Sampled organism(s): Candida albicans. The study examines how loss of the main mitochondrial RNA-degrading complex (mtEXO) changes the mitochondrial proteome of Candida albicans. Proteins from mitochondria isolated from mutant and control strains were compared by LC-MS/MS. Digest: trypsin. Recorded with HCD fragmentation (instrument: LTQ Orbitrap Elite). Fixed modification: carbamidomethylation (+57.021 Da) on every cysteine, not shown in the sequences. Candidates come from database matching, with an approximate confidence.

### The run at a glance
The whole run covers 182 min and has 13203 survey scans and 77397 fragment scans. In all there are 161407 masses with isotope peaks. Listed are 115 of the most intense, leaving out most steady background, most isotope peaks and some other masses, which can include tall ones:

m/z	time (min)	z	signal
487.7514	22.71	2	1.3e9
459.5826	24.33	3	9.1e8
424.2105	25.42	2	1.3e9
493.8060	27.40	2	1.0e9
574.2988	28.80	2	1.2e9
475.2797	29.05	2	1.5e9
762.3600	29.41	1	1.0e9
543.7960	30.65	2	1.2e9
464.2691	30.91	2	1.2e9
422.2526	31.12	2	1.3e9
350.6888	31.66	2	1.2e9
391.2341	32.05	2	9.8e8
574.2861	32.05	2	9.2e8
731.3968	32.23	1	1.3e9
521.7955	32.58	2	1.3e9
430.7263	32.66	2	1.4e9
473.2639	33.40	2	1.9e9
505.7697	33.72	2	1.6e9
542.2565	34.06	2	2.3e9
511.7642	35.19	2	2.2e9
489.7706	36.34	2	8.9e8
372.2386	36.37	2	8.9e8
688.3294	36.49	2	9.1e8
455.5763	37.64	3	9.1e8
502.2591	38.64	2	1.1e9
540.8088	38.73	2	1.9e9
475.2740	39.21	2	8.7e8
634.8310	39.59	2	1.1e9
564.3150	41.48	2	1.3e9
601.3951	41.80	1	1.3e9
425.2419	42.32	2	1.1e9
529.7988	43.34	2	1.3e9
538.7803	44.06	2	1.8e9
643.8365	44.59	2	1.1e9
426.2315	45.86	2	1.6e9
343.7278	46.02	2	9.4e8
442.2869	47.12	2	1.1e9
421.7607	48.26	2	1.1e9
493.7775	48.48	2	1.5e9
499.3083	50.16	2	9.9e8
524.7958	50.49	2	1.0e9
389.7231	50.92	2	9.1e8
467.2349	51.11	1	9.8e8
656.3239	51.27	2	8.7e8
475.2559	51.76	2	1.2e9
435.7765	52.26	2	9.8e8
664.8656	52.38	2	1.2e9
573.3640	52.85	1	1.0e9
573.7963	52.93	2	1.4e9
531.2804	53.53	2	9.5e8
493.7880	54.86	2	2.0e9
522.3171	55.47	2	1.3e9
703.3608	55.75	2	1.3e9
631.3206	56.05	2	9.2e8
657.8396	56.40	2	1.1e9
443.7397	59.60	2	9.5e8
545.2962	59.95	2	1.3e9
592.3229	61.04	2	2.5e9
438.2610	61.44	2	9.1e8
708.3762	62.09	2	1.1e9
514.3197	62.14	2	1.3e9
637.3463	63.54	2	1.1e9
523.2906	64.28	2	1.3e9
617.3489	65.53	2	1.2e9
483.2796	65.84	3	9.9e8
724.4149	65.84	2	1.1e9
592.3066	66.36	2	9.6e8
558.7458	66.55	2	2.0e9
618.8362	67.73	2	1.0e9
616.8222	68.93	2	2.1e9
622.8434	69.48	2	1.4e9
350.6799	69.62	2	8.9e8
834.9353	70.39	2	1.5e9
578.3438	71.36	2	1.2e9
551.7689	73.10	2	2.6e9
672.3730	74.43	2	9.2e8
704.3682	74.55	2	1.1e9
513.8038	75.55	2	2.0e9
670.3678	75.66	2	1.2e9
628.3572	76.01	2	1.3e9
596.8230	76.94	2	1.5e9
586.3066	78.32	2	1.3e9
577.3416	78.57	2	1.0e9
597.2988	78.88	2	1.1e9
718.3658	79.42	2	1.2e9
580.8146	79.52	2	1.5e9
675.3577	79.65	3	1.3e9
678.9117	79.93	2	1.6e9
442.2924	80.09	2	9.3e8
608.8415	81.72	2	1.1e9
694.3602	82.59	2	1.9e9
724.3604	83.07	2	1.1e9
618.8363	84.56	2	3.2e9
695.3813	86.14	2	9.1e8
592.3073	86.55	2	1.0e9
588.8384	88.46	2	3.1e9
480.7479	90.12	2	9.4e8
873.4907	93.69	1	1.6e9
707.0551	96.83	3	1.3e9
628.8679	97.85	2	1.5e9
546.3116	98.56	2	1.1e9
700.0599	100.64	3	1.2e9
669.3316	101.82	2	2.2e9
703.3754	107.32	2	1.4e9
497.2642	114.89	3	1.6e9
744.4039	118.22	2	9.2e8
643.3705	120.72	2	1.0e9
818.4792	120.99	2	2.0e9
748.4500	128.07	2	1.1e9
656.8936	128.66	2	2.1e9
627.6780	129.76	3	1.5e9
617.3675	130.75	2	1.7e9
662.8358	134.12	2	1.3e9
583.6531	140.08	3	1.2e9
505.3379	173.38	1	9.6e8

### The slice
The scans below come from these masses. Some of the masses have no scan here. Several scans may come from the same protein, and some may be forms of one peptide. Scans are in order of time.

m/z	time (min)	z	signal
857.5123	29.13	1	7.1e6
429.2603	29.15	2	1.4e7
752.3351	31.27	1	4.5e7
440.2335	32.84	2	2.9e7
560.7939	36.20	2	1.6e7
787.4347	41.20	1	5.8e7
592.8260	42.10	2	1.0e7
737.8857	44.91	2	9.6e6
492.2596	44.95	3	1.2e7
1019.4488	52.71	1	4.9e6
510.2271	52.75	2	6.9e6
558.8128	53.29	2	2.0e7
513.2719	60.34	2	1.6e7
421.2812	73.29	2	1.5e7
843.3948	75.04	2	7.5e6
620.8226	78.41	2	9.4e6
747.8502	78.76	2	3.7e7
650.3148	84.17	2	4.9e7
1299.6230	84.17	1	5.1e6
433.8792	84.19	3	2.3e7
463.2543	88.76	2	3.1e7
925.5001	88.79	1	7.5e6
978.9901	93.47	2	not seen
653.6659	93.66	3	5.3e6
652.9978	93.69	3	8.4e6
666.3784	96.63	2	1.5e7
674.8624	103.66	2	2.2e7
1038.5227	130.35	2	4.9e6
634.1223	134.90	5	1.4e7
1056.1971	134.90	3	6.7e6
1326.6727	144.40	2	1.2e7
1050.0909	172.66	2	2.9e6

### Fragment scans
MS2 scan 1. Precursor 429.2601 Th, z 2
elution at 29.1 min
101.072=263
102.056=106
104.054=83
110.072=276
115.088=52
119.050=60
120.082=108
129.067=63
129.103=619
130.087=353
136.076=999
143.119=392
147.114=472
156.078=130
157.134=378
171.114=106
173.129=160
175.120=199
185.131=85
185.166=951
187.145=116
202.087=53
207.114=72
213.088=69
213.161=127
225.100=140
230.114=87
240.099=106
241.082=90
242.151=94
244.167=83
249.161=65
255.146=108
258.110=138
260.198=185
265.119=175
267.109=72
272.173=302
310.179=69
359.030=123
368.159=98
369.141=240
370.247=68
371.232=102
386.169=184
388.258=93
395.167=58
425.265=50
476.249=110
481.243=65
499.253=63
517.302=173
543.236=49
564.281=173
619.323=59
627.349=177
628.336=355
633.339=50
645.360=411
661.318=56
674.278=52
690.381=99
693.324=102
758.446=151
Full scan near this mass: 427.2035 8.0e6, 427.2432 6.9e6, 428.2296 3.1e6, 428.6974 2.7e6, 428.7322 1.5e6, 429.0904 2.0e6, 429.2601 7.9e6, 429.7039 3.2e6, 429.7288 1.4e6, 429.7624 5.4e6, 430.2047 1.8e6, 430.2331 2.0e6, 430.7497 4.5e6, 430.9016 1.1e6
Interpreted peaks:
- Q immonium, 101.07
- E immonium, 102.06
- y1-H2O, 129.10
- y1-NH3, 130.09
- y1, 147.11
- a2, 185.17
- b2, 213.16
- y2, 260.20
- int(QEQ-H2O), 368.16
- y3-H2O, 370.25
- y3-NH3, 371.23
- int(QEQ), 386.17
- y3, 388.26
- int(IQEQ), 499.25
- y4, 517.30
- y5-H2O, 627.35
- y5-NH3, 628.34
- y5, 645.36
- y6, 758.45
Peptide: VIQEQLK
Conf.: 99%
Protein: Nif3p (NIF3, A0A1D8PMG0)

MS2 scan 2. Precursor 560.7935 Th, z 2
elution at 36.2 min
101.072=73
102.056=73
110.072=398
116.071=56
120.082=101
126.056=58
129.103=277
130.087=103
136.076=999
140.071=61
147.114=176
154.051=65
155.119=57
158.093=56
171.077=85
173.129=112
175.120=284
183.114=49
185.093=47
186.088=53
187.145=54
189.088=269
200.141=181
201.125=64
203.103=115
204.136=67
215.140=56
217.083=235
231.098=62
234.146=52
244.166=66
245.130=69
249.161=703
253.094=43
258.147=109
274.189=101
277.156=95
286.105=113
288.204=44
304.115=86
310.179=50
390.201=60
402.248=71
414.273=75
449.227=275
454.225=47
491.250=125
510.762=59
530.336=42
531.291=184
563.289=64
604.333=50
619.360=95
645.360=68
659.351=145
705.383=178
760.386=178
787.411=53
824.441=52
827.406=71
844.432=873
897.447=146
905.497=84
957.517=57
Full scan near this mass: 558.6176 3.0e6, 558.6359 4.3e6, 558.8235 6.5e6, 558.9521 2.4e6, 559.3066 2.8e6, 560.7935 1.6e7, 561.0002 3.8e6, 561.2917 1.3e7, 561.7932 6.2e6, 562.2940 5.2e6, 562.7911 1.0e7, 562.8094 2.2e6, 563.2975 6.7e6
Interpreted peaks:
- Q immonium, 101.07
- E immonium, 102.06
- Y immonium, 136.08
- y1-NH3, 158.09
- y1, 175.12
- int(GQ), 186.09
- a2, 249.16
- b2, 277.16
- y2, 288.20
- y3, 402.25
- y4, 531.29
- y5, 659.35
- y6, 787.41
- y7-NH3, 827.41
- y7, 844.43
- y8, 957.52
Peptide: YIGQQENLR
Conf.: 99%
Protein: Replication factor C subunit 2 (RFC2, A0A1D8PQP2)
Probable second peptide in the scan: SESITITNEK [z=2] - y1 147.11, b2 217.08, b3 304.12, y3 390.20, y4 491.25, y5 604.33, y6 705.38, y8 905.50

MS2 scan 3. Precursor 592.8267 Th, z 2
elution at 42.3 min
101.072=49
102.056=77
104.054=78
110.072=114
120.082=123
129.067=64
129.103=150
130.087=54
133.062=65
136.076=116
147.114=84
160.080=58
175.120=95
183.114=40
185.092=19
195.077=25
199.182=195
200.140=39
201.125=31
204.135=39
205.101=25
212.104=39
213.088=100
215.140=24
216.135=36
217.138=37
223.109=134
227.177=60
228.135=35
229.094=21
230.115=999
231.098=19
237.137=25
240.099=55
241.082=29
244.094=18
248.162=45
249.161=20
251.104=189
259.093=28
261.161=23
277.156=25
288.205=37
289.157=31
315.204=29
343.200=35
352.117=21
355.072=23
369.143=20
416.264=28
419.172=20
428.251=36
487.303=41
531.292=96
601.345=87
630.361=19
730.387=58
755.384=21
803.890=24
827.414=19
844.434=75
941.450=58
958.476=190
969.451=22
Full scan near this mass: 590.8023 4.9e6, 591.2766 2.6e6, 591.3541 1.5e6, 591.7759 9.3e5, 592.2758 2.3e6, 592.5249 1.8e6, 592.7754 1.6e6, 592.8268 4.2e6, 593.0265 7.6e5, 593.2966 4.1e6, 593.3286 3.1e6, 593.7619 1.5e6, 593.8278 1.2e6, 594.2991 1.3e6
Interpreted peaks:
- Q immonium, 101.07
- E immonium, 102.06
- y1, 175.12
- a2, 199.18
- b2, 227.18
- y2, 288.21
- y3, 416.26
- y4, 487.30
- y5, 601.35
- y6, 730.39
- y7, 844.43
- y8-NH3, 941.45
- y8, 958.48
Peptide: LLNNENAQLR
Conf.: 99%
Protein: Replication factor C subunit 2 (RFC2, A0A1D8PQP2)

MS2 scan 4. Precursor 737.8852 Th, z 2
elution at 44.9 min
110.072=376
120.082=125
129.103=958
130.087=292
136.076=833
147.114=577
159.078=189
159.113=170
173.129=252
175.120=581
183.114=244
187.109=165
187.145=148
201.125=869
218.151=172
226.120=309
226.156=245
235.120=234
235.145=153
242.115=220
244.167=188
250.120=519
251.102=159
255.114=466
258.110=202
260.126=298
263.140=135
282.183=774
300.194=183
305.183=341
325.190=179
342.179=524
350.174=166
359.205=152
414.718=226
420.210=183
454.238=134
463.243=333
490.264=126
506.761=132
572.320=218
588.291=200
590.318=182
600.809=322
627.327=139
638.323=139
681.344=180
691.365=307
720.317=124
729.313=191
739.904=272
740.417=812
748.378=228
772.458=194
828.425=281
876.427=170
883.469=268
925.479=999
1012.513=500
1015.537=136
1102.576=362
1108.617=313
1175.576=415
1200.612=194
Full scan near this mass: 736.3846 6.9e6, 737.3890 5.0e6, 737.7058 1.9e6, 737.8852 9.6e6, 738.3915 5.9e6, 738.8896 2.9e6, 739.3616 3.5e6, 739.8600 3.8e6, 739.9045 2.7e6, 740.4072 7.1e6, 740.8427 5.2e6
Interpreted peaks:
- H immonium, 110.07
- y1-H2O, 129.10
- y1-NH3, 130.09
- Y immonium, 136.08
- y1, 147.11
- int(SA), 159.08
- int(SV-CO), 159.11
- a2, 173.13
- b2-H2O, 183.11
- int(SV), 187.11
- b2, 201.13
- y2, 218.15
- int(PH), 235.12
- int(VY-CO), 235.15
- int(YS), 251.10
- int(VY), 263.14
- b3-H2O, 282.18
- b3, 300.19
- y3, 305.18
- int(SVY), 350.17
- y8++, 414.72
- y4, 420.21
- y9-H2O++, 454.24
- y9++, 463.24
- y10++, 506.76
- y11++, 588.29
- y6, 590.32
- y13++, 681.34
- y7, 691.37
- y8, 828.43
- y9, 925.48
- y10, 1012.51
- y11, 1175.58
Peptide: ISVYSPHTAVDSAK
Conf.: 99%
Protein: Nif3p (NIF3, A0A1D8PMG0)

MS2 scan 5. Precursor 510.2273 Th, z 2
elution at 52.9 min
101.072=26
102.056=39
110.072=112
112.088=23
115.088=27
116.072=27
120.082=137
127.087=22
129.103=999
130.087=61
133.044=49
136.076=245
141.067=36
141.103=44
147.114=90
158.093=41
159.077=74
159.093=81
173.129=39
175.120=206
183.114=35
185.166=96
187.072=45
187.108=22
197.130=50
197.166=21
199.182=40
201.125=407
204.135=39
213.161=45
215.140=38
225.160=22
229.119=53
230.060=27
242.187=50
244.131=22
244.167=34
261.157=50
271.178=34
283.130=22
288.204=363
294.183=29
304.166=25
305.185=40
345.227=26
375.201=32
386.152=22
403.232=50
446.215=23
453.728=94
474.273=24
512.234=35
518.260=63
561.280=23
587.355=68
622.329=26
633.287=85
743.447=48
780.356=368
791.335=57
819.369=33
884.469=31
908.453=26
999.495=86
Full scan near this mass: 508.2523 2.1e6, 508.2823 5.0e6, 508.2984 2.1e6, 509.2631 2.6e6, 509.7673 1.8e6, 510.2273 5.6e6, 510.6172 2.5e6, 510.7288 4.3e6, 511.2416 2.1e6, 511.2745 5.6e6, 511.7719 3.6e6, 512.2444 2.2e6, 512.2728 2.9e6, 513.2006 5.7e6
Interpreted peaks:
- y1-H2O, 129.10
- y1-NH3, 130.09
- y1, 147.11
- W immonium, 159.09
- a2, 201.13
- b2, 229.12
- y2-NH3, 244.13
- y2, 261.16
- y3, 375.20
- y4, 561.28
- y6, 791.34
Peptide: DLDDWNNK
Conf.: 99%
Protein: Ribonucleotide-diphosphate reductase subunit (RNR21, Q5A0L0)

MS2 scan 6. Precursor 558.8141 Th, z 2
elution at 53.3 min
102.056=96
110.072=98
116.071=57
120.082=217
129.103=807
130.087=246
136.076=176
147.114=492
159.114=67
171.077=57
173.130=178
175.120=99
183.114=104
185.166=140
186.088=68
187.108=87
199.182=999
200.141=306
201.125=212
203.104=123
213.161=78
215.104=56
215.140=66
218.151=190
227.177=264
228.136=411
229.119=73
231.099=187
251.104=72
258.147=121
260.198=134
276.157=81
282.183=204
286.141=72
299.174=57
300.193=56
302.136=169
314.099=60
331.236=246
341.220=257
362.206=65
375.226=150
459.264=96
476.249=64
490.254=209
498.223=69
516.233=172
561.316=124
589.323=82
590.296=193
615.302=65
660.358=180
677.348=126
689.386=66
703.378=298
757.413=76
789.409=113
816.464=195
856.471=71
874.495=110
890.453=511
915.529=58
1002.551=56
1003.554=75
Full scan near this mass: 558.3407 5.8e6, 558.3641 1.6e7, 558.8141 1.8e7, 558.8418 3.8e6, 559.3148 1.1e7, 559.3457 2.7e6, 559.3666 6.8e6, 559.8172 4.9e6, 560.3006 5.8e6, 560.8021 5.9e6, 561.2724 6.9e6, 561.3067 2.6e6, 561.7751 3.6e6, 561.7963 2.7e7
Interpreted peaks:
- E immonium, 102.06
- y1-H2O, 129.10
- y1-NH3, 130.09
- y1, 147.11
- a2, 199.18
- b2, 227.18
- y2-H2O, 258.15
- y2, 276.16
- int(AVD), 286.14
- int(TEA), 302.14
- y3, 375.23
- y4, 490.25
- y5, 589.32
- y6, 660.36
- y7, 789.41
- y8, 890.45
Peptide: IITEAVDVEK
Conf.: 99%
Protein: Ribonucleotide-diphosphate reductase subunit (RNR21, Q5A0L0)

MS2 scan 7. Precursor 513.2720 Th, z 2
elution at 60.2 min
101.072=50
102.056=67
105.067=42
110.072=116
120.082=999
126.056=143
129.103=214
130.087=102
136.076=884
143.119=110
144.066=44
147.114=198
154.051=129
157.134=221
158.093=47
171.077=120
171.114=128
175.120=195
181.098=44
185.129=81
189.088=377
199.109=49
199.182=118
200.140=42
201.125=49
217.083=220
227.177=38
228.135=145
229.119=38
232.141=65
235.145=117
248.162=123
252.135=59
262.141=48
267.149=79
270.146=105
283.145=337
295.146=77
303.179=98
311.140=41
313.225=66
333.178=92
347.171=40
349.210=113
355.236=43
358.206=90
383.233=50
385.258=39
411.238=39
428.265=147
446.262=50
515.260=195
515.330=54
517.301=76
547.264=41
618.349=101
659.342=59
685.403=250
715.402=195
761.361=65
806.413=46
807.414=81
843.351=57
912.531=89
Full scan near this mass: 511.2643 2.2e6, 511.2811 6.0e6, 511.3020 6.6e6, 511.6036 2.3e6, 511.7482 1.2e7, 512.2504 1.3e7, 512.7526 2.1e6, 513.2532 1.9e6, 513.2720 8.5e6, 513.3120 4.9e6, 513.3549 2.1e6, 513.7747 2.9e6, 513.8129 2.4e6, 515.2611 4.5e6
Interpreted peaks:
- F immonium, 120.08
- y1-H2O, 129.10
- y1-NH3, 130.09
- Y immonium, 136.08
- y1, 147.11
- int(PTA-H2O), 252.14
- y2, 262.14
- int(PTA), 270.15
- a2, 283.15
- b2, 311.14
- y3, 333.18
- y7++, 358.21
- int(PTAL), 383.23
- y4, 446.26
- y5, 517.30
- y6, 618.35
- y7, 715.40
Peptide: FYPTALADK
Conf.: 99%
Protein: Nif3p (NIF3, A0A1D8PMG0)

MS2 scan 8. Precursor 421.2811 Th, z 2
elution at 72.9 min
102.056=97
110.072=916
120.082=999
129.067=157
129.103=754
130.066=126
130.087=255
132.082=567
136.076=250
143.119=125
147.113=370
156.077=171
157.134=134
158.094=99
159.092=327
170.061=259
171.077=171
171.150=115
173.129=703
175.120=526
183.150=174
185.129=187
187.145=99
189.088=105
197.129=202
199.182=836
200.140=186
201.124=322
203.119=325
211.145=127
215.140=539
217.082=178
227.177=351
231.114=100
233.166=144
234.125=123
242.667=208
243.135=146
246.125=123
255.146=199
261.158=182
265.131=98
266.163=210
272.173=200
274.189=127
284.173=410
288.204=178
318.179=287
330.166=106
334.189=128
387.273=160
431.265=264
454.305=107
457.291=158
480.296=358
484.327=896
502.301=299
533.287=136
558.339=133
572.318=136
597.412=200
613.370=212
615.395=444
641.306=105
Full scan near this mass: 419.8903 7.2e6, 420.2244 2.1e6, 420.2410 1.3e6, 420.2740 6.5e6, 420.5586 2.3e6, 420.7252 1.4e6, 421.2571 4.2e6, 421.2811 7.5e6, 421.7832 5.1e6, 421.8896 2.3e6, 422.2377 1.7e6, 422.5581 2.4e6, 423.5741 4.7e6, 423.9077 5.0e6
Interpreted peaks:
- y1-H2O, 129.10
- y1-NH3, 130.09
- y1, 147.11
- a2, 199.18
- b2, 227.18
- y2, 261.16
- y3, 318.18
- y4, 431.27
- y5, 502.30
Peptide: LLLALGNK
Conf.: 99%
Protein: Ribonucleotide-diphosphate reductase subunit (RNR21, Q5A0L0)

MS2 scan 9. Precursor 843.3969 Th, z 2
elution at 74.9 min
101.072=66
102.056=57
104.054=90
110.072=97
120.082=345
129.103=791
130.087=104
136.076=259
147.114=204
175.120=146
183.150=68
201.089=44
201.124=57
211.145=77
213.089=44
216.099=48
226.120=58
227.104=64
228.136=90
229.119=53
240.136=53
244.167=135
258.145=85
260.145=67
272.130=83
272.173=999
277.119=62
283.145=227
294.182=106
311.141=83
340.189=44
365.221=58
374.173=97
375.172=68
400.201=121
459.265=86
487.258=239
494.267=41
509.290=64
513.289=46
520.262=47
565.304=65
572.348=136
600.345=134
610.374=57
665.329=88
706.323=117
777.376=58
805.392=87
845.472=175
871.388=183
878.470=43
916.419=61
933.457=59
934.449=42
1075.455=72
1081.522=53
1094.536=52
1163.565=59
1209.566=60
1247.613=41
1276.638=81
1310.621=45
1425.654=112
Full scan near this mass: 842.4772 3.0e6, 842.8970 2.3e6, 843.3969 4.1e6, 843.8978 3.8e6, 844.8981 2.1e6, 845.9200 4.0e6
Interpreted peaks:
- E immonium, 102.06
- M immonium, 104.05
- F immonium, 120.08
- y1-H2O, 129.10
- y1-NH3, 130.09
- y1, 147.11
- b2, 260.15
- y2, 294.18
- y3, 365.22
- b3, 375.17
- y4, 494.27
- y5, 565.30
- y14++, 777.38
- y8, 878.47
- y10, 1094.54
- y11, 1209.57
- y12, 1310.62
- y13, 1425.65
Peptide: MKDTDSEAEIAEAFK as its M+1 isotope
Conf.: 90%

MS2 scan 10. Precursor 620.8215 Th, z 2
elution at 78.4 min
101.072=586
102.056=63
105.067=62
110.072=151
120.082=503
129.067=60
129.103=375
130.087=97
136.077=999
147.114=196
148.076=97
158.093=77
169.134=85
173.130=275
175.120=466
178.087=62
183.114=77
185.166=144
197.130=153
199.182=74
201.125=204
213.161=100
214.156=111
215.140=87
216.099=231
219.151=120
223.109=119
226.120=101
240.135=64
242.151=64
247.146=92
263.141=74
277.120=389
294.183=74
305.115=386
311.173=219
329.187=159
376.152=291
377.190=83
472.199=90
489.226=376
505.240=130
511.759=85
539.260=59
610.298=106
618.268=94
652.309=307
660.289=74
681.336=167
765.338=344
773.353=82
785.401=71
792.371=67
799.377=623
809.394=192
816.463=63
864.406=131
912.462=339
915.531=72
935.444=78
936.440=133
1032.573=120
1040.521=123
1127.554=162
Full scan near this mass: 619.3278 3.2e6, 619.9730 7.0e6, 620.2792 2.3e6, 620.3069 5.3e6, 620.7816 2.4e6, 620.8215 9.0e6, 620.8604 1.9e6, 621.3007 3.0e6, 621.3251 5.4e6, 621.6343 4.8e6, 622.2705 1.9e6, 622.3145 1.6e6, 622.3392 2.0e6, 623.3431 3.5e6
Interpreted peaks:
- Q immonium, 101.07
- F immonium, 120.08
- y1-NH3, 158.09
- a2, 173.13
- y1, 175.12
- b2-H2O, 183.11
- b2, 201.13
- b3-H2O, 311.17
- b3, 329.19
- y4, 505.24
- y8-H2O++, 511.76
- y5, 652.31
- y6, 799.38
- y7, 912.46
- y8, 1040.52
- y9, 1127.55
Peptide: ISQIFFQSDR
Conf.: 99%
Protein: Replication factor C subunit 2 (RFC2, A0A1D8PQP2)
Probable second peptide in the scan: KEDATDLYIQAANSYR [z=3] - y4 539.26, y5 610.30, b6 660.29, y6 681.34, y7 809.39, b8 936.44

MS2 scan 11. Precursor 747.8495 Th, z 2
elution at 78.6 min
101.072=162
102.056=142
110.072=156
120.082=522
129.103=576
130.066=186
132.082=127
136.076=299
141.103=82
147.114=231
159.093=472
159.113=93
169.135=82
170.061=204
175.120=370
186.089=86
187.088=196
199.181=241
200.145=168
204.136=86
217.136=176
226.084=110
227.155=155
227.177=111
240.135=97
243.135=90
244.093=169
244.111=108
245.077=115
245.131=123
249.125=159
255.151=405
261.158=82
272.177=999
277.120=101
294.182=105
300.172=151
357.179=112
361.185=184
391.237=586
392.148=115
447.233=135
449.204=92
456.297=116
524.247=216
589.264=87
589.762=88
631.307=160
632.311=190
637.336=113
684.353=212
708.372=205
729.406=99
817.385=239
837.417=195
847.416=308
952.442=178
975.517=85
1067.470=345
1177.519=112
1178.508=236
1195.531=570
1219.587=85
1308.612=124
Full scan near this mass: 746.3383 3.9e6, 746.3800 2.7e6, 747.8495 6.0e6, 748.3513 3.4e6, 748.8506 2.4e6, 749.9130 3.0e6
Interpreted peaks:
- Q immonium, 101.07
- E immonium, 102.06
- Y immonium, 136.08
- W immonium, 159.09
- y1, 175.12
- a2, 272.18
- b2, 300.17
- int(IQD), 357.18
- y3, 361.19
- y4, 524.25
- y10-H2O++, 589.26
- y10-H2O++ M+1, 589.76
- y5, 637.34
- y6, 708.37
- y7, 837.42
- y8, 952.44
- y9, 1067.47
- y10-H2O, 1177.52
- y10-NH3, 1178.51
- y10, 1195.53
- y11, 1308.61
Peptide: WIQDDEALYGER
Conf.: 99%
Protein: Ribonucleotide-diphosphate reductase subunit (RNR21, Q5A0L0)

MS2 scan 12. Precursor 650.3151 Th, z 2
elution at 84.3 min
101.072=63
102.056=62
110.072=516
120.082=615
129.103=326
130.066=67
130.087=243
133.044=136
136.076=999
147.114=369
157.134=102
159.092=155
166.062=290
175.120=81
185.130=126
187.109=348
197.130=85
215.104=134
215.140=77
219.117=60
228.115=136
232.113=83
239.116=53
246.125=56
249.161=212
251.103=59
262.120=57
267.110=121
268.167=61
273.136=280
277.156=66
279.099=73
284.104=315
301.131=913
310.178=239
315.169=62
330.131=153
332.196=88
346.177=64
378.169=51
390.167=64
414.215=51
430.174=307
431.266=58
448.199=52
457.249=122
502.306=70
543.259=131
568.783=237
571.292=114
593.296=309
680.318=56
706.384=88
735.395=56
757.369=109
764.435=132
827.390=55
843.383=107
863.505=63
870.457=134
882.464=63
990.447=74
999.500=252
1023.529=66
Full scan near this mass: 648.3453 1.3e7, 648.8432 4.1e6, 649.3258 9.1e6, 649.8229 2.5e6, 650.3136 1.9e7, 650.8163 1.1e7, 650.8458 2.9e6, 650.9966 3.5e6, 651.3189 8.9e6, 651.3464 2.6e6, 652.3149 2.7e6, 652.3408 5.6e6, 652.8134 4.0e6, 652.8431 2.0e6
Interpreted peaks:
- E immonium, 102.06
- H immonium, 110.07
- F immonium, 120.08
- y1-H2O, 129.10
- y1-NH3, 130.09
- Y immonium, 136.08
- y1, 147.11
- W immonium, 159.09
- int(HE-CO), 239.12
- int(NF), 262.12
- int(HE), 267.11
- a2, 273.14
- b2, 301.13
- y2, 310.18
- int(IWN), 414.22
- b3, 430.17
- int(WNF), 448.20
- y3, 457.25
- b4, 543.26
- y8++, 568.78
- y4, 571.29
- y5, 757.37
- b6, 843.38
- y6, 870.46
- b7, 990.45
- y7, 999.50
Peptide: YHEIWNFYK
Conf.: 99%
Protein: Ribonucleotide-diphosphate reductase subunit (RNR21, Q5A0L0)

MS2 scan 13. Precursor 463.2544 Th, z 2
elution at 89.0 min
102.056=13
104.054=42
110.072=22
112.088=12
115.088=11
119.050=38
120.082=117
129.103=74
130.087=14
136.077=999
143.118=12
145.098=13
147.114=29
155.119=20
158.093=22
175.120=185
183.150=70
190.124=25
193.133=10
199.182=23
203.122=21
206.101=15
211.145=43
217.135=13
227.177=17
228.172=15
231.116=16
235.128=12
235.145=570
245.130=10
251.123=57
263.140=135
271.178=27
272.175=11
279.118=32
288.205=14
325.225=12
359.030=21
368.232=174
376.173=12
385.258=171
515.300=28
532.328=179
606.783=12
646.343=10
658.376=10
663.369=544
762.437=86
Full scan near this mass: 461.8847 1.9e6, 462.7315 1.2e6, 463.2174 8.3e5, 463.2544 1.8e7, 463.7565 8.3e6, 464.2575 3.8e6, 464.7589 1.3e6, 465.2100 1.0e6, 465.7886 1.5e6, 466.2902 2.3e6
Interpreted peaks:
- M immonium, 104.05
- R-NH3 immonium, 112.09
- F immonium, 120.08
- Y immonium, 136.08
- y1-NH3, 158.09
- y1, 175.12
- int(PI-CO), 183.15
- int(VM-CO), 203.12
- int(PI), 211.15
- int(VM), 231.12
- a2, 235.15
- b2-H2O, 245.13
- int(MF-CO), 251.12
- b2, 263.14
- y2-NH3, 271.18
- int(MF), 279.12
- y2, 288.21
- y3-NH3, 368.23
- b3-H2O, 376.17
- y3, 385.26
- y4-NH3, 515.30
- y4, 532.33
- y5-NH3, 646.34
- y5, 663.37
- y6, 762.44
Peptide: YVMFPIR
Conf.: 99%
Protein: Ribonucleotide-diphosphate reductase subunit (RNR21, Q5A0L0)

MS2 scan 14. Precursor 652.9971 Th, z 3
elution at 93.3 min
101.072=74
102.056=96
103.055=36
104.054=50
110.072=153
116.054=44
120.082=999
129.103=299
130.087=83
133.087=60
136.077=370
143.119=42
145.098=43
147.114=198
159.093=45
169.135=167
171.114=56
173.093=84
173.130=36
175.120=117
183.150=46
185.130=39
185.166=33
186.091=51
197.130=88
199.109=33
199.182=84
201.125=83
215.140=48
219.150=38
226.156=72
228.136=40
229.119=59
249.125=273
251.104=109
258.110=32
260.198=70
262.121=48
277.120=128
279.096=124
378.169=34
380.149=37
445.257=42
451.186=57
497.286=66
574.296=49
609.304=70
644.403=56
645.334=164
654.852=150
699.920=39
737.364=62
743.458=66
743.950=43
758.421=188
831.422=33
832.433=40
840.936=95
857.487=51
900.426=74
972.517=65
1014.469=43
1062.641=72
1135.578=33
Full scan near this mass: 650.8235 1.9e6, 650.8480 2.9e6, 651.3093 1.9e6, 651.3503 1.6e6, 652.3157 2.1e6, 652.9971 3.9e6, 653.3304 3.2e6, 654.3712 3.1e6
Interpreted peaks:
- Q immonium, 101.07
- E immonium, 102.06
- H immonium, 110.07
- F immonium, 120.08
- y1-H2O, 129.10
- y1-NH3, 130.09
- y1, 147.11
- a2, 249.13
- y2, 260.20
- b2, 277.12
- y14++, 840.94
Peptide: FESENNEHQVIQELLK
Conf.: 90%
Protein: Replication factor C subunit 2 (RFC2, A0A1D8PQP2)

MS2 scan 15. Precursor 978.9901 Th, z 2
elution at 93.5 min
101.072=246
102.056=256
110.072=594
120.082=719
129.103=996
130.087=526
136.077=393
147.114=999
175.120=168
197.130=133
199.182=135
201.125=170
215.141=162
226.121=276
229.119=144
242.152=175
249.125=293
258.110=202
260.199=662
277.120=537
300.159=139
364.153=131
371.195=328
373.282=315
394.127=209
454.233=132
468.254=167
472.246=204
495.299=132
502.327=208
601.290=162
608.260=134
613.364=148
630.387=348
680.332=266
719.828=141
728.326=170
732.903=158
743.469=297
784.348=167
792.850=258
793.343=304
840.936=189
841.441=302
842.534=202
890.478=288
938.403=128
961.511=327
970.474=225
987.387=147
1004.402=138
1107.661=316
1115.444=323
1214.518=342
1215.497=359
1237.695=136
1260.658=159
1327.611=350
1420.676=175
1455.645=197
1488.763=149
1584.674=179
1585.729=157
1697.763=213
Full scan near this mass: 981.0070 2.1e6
Same neutral mass as scan 14, in a different charge state and at about the same time. Shared peaks include scan 14's b2, y1, y2 and y14++.
Interpreted peaks:
- Q immonium, 101.07
- E immonium, 102.06
- H immonium, 110.07
- F immonium, 120.08
- y1-H2O, 129.10
- y1-NH3, 130.09
- y1, 147.11
- int(IQ), 242.15
- a2, 249.13
- int(QE), 258.11
- y2, 260.20
- b2, 277.12
- b3, 364.15
- int(IQE), 371.20
- y3, 373.28
- y4, 502.33
- y5-NH3, 613.36
- y5, 630.39
- b12-NH3++, 719.83
- b12++, 728.33
- y12++, 732.90
- y6, 743.47
- b13-NH3++, 784.35
- b13++, 792.85
- y14++, 840.94
- y14++ M+1, 841.44
- y7, 842.53
- prec-NH3++, 970.47
- b8, 987.39
- y9, 1107.66
- b9, 1115.44
- b10, 1214.52
- b11, 1327.61
- b12, 1455.65
- b14, 1697.76
Peptide: FESENNEHQVIQELLK
Conf.: 99%
Protein: Replication factor C subunit 2 (RFC2, A0A1D8PQP2)

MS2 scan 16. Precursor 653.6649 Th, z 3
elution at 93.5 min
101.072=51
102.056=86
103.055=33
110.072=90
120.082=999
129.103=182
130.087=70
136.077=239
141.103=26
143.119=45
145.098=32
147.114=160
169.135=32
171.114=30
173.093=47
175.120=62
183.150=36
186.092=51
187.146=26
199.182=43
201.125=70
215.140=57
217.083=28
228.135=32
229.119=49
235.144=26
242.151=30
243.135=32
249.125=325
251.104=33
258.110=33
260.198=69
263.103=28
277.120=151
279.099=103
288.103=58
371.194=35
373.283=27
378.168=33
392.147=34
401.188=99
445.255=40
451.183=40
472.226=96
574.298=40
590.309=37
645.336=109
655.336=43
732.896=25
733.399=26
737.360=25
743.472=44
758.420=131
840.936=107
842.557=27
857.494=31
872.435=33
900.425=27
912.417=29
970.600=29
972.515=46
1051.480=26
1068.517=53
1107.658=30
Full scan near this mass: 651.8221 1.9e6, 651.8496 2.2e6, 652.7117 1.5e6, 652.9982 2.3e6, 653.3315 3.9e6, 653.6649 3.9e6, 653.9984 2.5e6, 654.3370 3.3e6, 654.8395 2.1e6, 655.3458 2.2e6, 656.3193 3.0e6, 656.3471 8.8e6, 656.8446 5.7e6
Interpreted peaks:
- Q immonium, 101.07
- E immonium, 102.06
- H immonium, 110.07
- F immonium, 120.08
- y1-H2O, 129.10
- y1-NH3, 130.09
- y1, 147.11
- y3++, 187.15
- int(EL-CO), 215.14
- int(ES), 217.08
- int(QV), 228.14
- int(IQ), 242.15
- int(EL), 243.14
- a2, 249.13
- int(QE), 258.11
- y2, 260.20
- b2, 277.12
- int(IQE), 371.19
- y3, 373.28
- y12++, 732.90
- y12++ M+1, 733.40
- y6, 743.47
- y14++, 840.94
- y8, 970.60
- y9, 1107.66
Peptide: FESENNEHQVIQELLK as its M+2 isotope
Conf.: 99%
Protein: Replication factor C subunit 2 (RFC2, A0A1D8PQP2)

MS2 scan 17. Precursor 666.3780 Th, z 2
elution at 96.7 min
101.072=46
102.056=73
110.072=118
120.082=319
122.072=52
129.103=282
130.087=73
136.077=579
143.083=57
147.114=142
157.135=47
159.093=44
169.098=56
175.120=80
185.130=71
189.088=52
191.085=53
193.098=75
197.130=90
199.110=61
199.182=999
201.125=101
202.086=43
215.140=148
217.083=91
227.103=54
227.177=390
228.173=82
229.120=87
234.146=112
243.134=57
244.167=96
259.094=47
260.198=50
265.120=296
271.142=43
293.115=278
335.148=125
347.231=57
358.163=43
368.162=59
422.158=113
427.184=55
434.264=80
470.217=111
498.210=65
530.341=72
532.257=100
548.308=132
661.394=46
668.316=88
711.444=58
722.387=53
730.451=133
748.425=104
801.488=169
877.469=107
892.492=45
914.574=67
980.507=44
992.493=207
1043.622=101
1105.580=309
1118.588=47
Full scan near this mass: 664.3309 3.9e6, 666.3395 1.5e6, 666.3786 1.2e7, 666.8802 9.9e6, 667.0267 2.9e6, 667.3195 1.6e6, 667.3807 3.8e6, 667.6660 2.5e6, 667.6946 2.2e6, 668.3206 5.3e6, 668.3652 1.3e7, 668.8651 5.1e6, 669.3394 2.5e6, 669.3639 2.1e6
Interpreted peaks:
- E immonium, 102.06
- y1-H2O, 129.10
- y1-NH3, 130.09
- y1, 147.11
- a2, 199.18
- b2, 227.18
- y2, 234.15
- y3, 347.23
- int(LDE), 358.16
- y4, 434.26
- y5, 548.31
- y6, 661.39
- y7, 748.43
- y8, 877.47
- y9, 992.49
- y10, 1105.58
Peptide: LILDESINSLSK
Conf.: 99%
Protein: Replication factor C subunit 2 (RFC2, A0A1D8PQP2)

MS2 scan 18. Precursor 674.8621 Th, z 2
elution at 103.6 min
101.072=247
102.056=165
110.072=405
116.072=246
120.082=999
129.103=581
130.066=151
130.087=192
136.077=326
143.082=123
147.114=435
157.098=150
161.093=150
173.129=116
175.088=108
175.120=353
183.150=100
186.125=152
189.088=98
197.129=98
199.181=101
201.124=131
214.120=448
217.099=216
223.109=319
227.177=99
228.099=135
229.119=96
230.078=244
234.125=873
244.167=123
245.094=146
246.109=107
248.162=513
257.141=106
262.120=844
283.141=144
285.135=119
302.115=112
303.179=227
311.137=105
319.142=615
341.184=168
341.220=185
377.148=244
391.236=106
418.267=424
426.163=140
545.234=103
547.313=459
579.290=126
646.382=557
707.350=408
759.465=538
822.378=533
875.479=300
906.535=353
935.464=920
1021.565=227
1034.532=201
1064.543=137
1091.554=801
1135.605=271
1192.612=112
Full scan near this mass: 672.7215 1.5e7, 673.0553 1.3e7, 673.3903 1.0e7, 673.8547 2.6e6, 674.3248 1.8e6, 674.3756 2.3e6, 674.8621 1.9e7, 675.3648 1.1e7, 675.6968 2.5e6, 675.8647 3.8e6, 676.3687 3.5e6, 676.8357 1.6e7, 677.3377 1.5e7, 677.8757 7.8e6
Interpreted peaks:
- E immonium, 102.06
- F immonium, 120.08
- y1-H2O, 129.10
- y1-NH3, 130.09
- y1, 147.11
- a3, 186.13
- b3, 214.12
- y2, 248.16
- b4-NH3, 311.14
- int(NDF), 377.15
- y4, 418.27
- b5-NH3, 426.16
- y5, 547.31
- y6, 646.38
- y7, 759.47
- y8, 906.54
- y9, 1021.57
- y10, 1135.61
Peptide: GGVNDFLVEGITK
Conf.: 99%
Protein: Nif3p (NIF3, A0A1D8PMG0)

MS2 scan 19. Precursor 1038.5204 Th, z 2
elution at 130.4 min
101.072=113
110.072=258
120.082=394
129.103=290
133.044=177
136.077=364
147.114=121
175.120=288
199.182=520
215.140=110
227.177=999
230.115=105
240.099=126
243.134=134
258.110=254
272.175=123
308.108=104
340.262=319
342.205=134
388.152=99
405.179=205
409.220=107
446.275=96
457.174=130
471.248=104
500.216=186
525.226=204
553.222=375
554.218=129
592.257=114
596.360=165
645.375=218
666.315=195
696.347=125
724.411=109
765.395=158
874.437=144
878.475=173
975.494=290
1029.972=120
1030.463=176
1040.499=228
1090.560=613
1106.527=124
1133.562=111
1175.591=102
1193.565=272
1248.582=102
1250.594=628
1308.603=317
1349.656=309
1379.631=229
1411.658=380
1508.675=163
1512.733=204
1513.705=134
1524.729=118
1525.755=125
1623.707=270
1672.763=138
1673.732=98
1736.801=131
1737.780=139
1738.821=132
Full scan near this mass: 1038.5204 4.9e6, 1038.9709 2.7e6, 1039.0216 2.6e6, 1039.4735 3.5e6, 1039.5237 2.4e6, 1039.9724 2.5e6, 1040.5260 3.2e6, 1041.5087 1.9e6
Interpreted peaks:
- Q immonium, 101.07
- y1, 175.12
- a2, 199.18
- b2, 227.18
- b3, 340.26
- int(ILD), 342.21
- y4, 446.28
- int(ILDE), 471.25
- y6, 645.38
- y8, 874.44
- y9, 975.49
- y10, 1106.53
- y11, 1193.57
- y12, 1308.60
- y13, 1379.63
- y14, 1508.68
- y15, 1623.71
- y16, 1736.80
Peptide: IIILDEADSMTNDAQSALR
Conf.: 99%
Protein: Replication factor C subunit 2 (RFC2, A0A1D8PQP2)

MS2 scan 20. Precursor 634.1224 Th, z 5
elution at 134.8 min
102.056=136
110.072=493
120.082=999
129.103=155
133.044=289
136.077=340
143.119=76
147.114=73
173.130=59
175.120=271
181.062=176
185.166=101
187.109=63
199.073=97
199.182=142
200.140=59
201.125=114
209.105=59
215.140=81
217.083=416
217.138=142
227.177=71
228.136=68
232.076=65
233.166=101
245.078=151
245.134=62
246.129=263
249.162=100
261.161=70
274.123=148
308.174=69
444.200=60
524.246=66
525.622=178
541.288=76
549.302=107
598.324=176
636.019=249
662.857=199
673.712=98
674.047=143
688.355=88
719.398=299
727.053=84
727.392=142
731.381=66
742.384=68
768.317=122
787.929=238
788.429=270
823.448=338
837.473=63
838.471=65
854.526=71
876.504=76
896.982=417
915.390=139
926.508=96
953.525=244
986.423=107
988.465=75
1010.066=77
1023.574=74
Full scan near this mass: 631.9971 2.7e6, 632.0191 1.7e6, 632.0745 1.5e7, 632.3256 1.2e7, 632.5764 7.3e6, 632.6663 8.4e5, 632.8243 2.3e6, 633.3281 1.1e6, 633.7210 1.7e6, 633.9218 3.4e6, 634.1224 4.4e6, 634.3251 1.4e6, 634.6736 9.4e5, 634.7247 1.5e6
Interpreted peaks:
- E immonium, 102.06
- H immonium, 110.07
- F immonium, 120.08
- C(cam) immonium, 133.04
- y1, 175.12
- int(LL-CO), 199.18
- int(AH), 209.11
- a2, 217.08
- int(LL), 227.18
- int(AC), 232.08
- int(LF-CO), 233.17
- b2, 245.08
- int(CL-CO), 246.13
- int(LF), 261.16
- int(CL), 274.12
- int(GLH), 308.17
- y13+++, 525.62
- y14+++, 549.30
- y15+++, 598.32
- y16+++, 636.02
- y11++, 662.86
- y17+++, 673.71
- y17+++ M+1, 674.05
- y12++, 719.40
- y18+++, 727.05
- y18+++ M+1, 727.39
- b7, 768.32
- y13++, 787.93
- y13++ M+1, 788.43
- y14++, 823.45
- y15++, 896.98
- b8, 915.39
- y8, 926.51
- y16++, 953.53
- b9, 986.42
- y17++, 1010.07
Peptide: DEGLHTDFACLLFAHLQNRPSPEIVER as its M+2 isotope
Conf.: 99%
Protein: Ribonucleotide-diphosphate reductase subunit (RNR21, Q5A0L0)

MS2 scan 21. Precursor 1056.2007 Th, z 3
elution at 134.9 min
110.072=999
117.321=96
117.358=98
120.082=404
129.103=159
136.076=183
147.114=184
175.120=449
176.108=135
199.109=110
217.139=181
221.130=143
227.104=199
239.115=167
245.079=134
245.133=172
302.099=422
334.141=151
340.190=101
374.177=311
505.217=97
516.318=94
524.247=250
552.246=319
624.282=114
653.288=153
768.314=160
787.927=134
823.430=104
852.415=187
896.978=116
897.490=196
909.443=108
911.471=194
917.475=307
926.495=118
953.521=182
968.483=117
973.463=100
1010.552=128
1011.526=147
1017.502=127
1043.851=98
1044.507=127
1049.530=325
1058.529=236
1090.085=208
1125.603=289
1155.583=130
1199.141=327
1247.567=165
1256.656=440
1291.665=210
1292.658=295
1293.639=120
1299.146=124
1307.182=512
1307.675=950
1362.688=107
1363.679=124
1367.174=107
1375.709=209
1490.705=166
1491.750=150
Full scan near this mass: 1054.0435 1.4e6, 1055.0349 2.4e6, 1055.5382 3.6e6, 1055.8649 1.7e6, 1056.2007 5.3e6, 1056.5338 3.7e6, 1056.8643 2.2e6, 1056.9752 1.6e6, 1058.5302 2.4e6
Interpreted peaks:
- H immonium, 110.07
- F immonium, 120.08
- y1, 175.12
- int(PE-CO), 199.11
- int(PE), 227.10
- int(HT), 239.12
- b2, 245.08
- b3, 302.10
- int(DFA), 334.14
- int(PEI), 340.19
- y4, 516.32
- a5, 524.25
- b5, 552.25
- b6, 653.29
- b7, 768.31
- y13++, 787.93
- y15++, 896.98
- y8, 926.50
- y16++, 953.52
- prec-H2O+++, 1049.53
- y18++, 1090.09
- y19++, 1125.60
- y20++, 1199.14
- y21++, 1256.66
- y22++, 1307.18
- y11-NH3, 1307.68
- y23-NH3++, 1367.17
- y23++, 1375.71
Peptide: DEGLHTDFACLLFAHLQNRPSPEIVER as its M+2 isotope
Conf.: 99%
Protein: Ribonucleotide-diphosphate reductase subunit (RNR21, Q5A0L0)

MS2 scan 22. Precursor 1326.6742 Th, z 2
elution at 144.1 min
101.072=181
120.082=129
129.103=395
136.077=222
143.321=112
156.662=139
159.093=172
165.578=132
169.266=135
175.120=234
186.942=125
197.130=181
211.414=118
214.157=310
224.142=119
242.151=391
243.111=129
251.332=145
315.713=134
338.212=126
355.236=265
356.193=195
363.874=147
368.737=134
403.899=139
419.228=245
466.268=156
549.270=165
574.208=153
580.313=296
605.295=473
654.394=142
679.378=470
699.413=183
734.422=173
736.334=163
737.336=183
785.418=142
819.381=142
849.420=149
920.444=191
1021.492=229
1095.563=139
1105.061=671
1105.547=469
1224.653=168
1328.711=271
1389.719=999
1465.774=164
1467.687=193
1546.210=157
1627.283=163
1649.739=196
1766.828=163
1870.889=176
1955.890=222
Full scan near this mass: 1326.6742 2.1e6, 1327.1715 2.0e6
Interpreted peaks: none made
Peptide: none found

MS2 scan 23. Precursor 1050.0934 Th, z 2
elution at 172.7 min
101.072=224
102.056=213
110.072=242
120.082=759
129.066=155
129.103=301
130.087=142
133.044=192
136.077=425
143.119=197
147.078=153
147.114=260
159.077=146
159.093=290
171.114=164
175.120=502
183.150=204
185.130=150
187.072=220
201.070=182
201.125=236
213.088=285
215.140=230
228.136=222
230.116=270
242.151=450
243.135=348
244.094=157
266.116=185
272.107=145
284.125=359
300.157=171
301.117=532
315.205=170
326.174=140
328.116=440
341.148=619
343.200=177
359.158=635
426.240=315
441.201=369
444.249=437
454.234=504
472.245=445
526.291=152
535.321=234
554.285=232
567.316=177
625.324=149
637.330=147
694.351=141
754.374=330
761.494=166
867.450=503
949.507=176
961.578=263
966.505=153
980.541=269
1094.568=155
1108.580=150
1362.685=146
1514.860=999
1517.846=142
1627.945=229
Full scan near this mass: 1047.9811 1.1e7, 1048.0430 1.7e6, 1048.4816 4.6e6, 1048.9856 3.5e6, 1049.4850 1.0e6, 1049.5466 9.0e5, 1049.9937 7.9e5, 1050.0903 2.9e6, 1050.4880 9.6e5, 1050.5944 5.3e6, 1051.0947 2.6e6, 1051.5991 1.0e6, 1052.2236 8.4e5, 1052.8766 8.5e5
Interpreted peaks:
- Q immonium, 101.07
- a1, 102.06
- F immonium, 120.08
- y1-H2O, 129.10
- y1-NH3, 130.09
- y1, 147.11
- b2-H2O, 213.09
- int(TAG), 230.12
- int(AGI), 242.15
- b3-H2O, 284.13
- int(LPD), 326.17
- int(PDD), 328.12
- b4-H2O, 341.15
- int(TAGI), 343.20
- b4, 359.16
- int(LPDD), 441.20
- a5, 444.25
- b5-H2O, 454.23
- b5, 472.25
- y4, 535.32
- int(PDDIL), 554.29
- b6-H2O, 567.32
- int(PDDILA), 625.32
- y6, 761.49
- y8, 961.58
- y13, 1514.86
- y14, 1627.95
Peptide: ETAGILPDDILAELIQFIK
Conf.: 90%
Protein: Replication factor C subunit 2 (RFC2, A0A1D8PQP2)

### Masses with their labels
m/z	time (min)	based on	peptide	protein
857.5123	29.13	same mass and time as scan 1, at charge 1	VIQEQLK	NIF3
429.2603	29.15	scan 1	VIQEQLK	NIF3
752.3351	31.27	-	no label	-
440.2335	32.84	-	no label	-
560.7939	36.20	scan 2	YIGQQENLR	RFC2
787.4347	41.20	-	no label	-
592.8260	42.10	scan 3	LLNNENAQLR	RFC2
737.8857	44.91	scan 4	ISVYSPHTAVDSAK	NIF3
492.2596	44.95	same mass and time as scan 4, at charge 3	ISVYSPHTAVDSAK	NIF3
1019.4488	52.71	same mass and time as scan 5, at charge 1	DLDDWNNK	RNR21
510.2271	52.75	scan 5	DLDDWNNK	RNR21
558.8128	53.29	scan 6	IITEAVDVEK	RNR21
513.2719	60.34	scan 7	FYPTALADK	NIF3
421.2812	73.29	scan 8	LLLALGNK	RNR21
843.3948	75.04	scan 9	MKDTDSEAEIAEAFK as its M+1 isotope	-
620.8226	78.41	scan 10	ISQIFFQSDR	RFC2
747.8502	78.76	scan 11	WIQDDEALYGER	RNR21
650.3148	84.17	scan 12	YHEIWNFYK	RNR21
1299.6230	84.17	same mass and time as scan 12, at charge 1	YHEIWNFYK	RNR21
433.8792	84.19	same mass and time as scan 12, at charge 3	YHEIWNFYK	RNR21
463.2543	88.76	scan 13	YVMFPIR	RNR21
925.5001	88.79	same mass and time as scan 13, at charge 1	YVMFPIR	RNR21
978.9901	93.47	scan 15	FESENNEHQVIQELLK	RFC2
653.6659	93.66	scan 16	FESENNEHQVIQELLK as its M+2 isotope	RFC2
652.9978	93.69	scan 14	FESENNEHQVIQELLK	RFC2
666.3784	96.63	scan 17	LILDESINSLSK	RFC2
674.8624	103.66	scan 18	GGVNDFLVEGITK	NIF3
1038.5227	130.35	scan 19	IIILDEADSMTNDAQSALR	RFC2
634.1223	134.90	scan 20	DEGLHTDFACLLFAHLQNRPSPEIVER as its M+2 isotope	RNR21
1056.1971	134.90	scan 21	DEGLHTDFACLLFAHLQNRPSPEIVER as its M+2 isotope	RNR21
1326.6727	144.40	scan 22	no label	-
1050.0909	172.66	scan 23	ETAGILPDDILAELIQFIK	RFC2

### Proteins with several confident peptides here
- Scans 1, 4, 7 and 18: 4 peptides of Nif3p (NIF3, A0A1D8PMG0). These scans cover residues 16-24, 107-133 and 252-258 of its 280 residues.
- Scans 2, 3, 10, 14, 15, 16, 17, 19 and 23: 7 peptides of Replication factor C subunit 2 (RFC2, A0A1D8PQP2). These scans cover residues 135-153, 190-199, 202-226, 265-283, 317-328 and 331-340 of its 363 residues.
- Scans 5, 6, 8, 11, 12, 13, 20 and 21: 7 peptides of Ribonucleotide-diphosphate reductase subunit (RNR21, Q5A0L0). These scans cover residues 100-115, 132-139, 234-245, 286-322 and 352-359 of its 413 residues.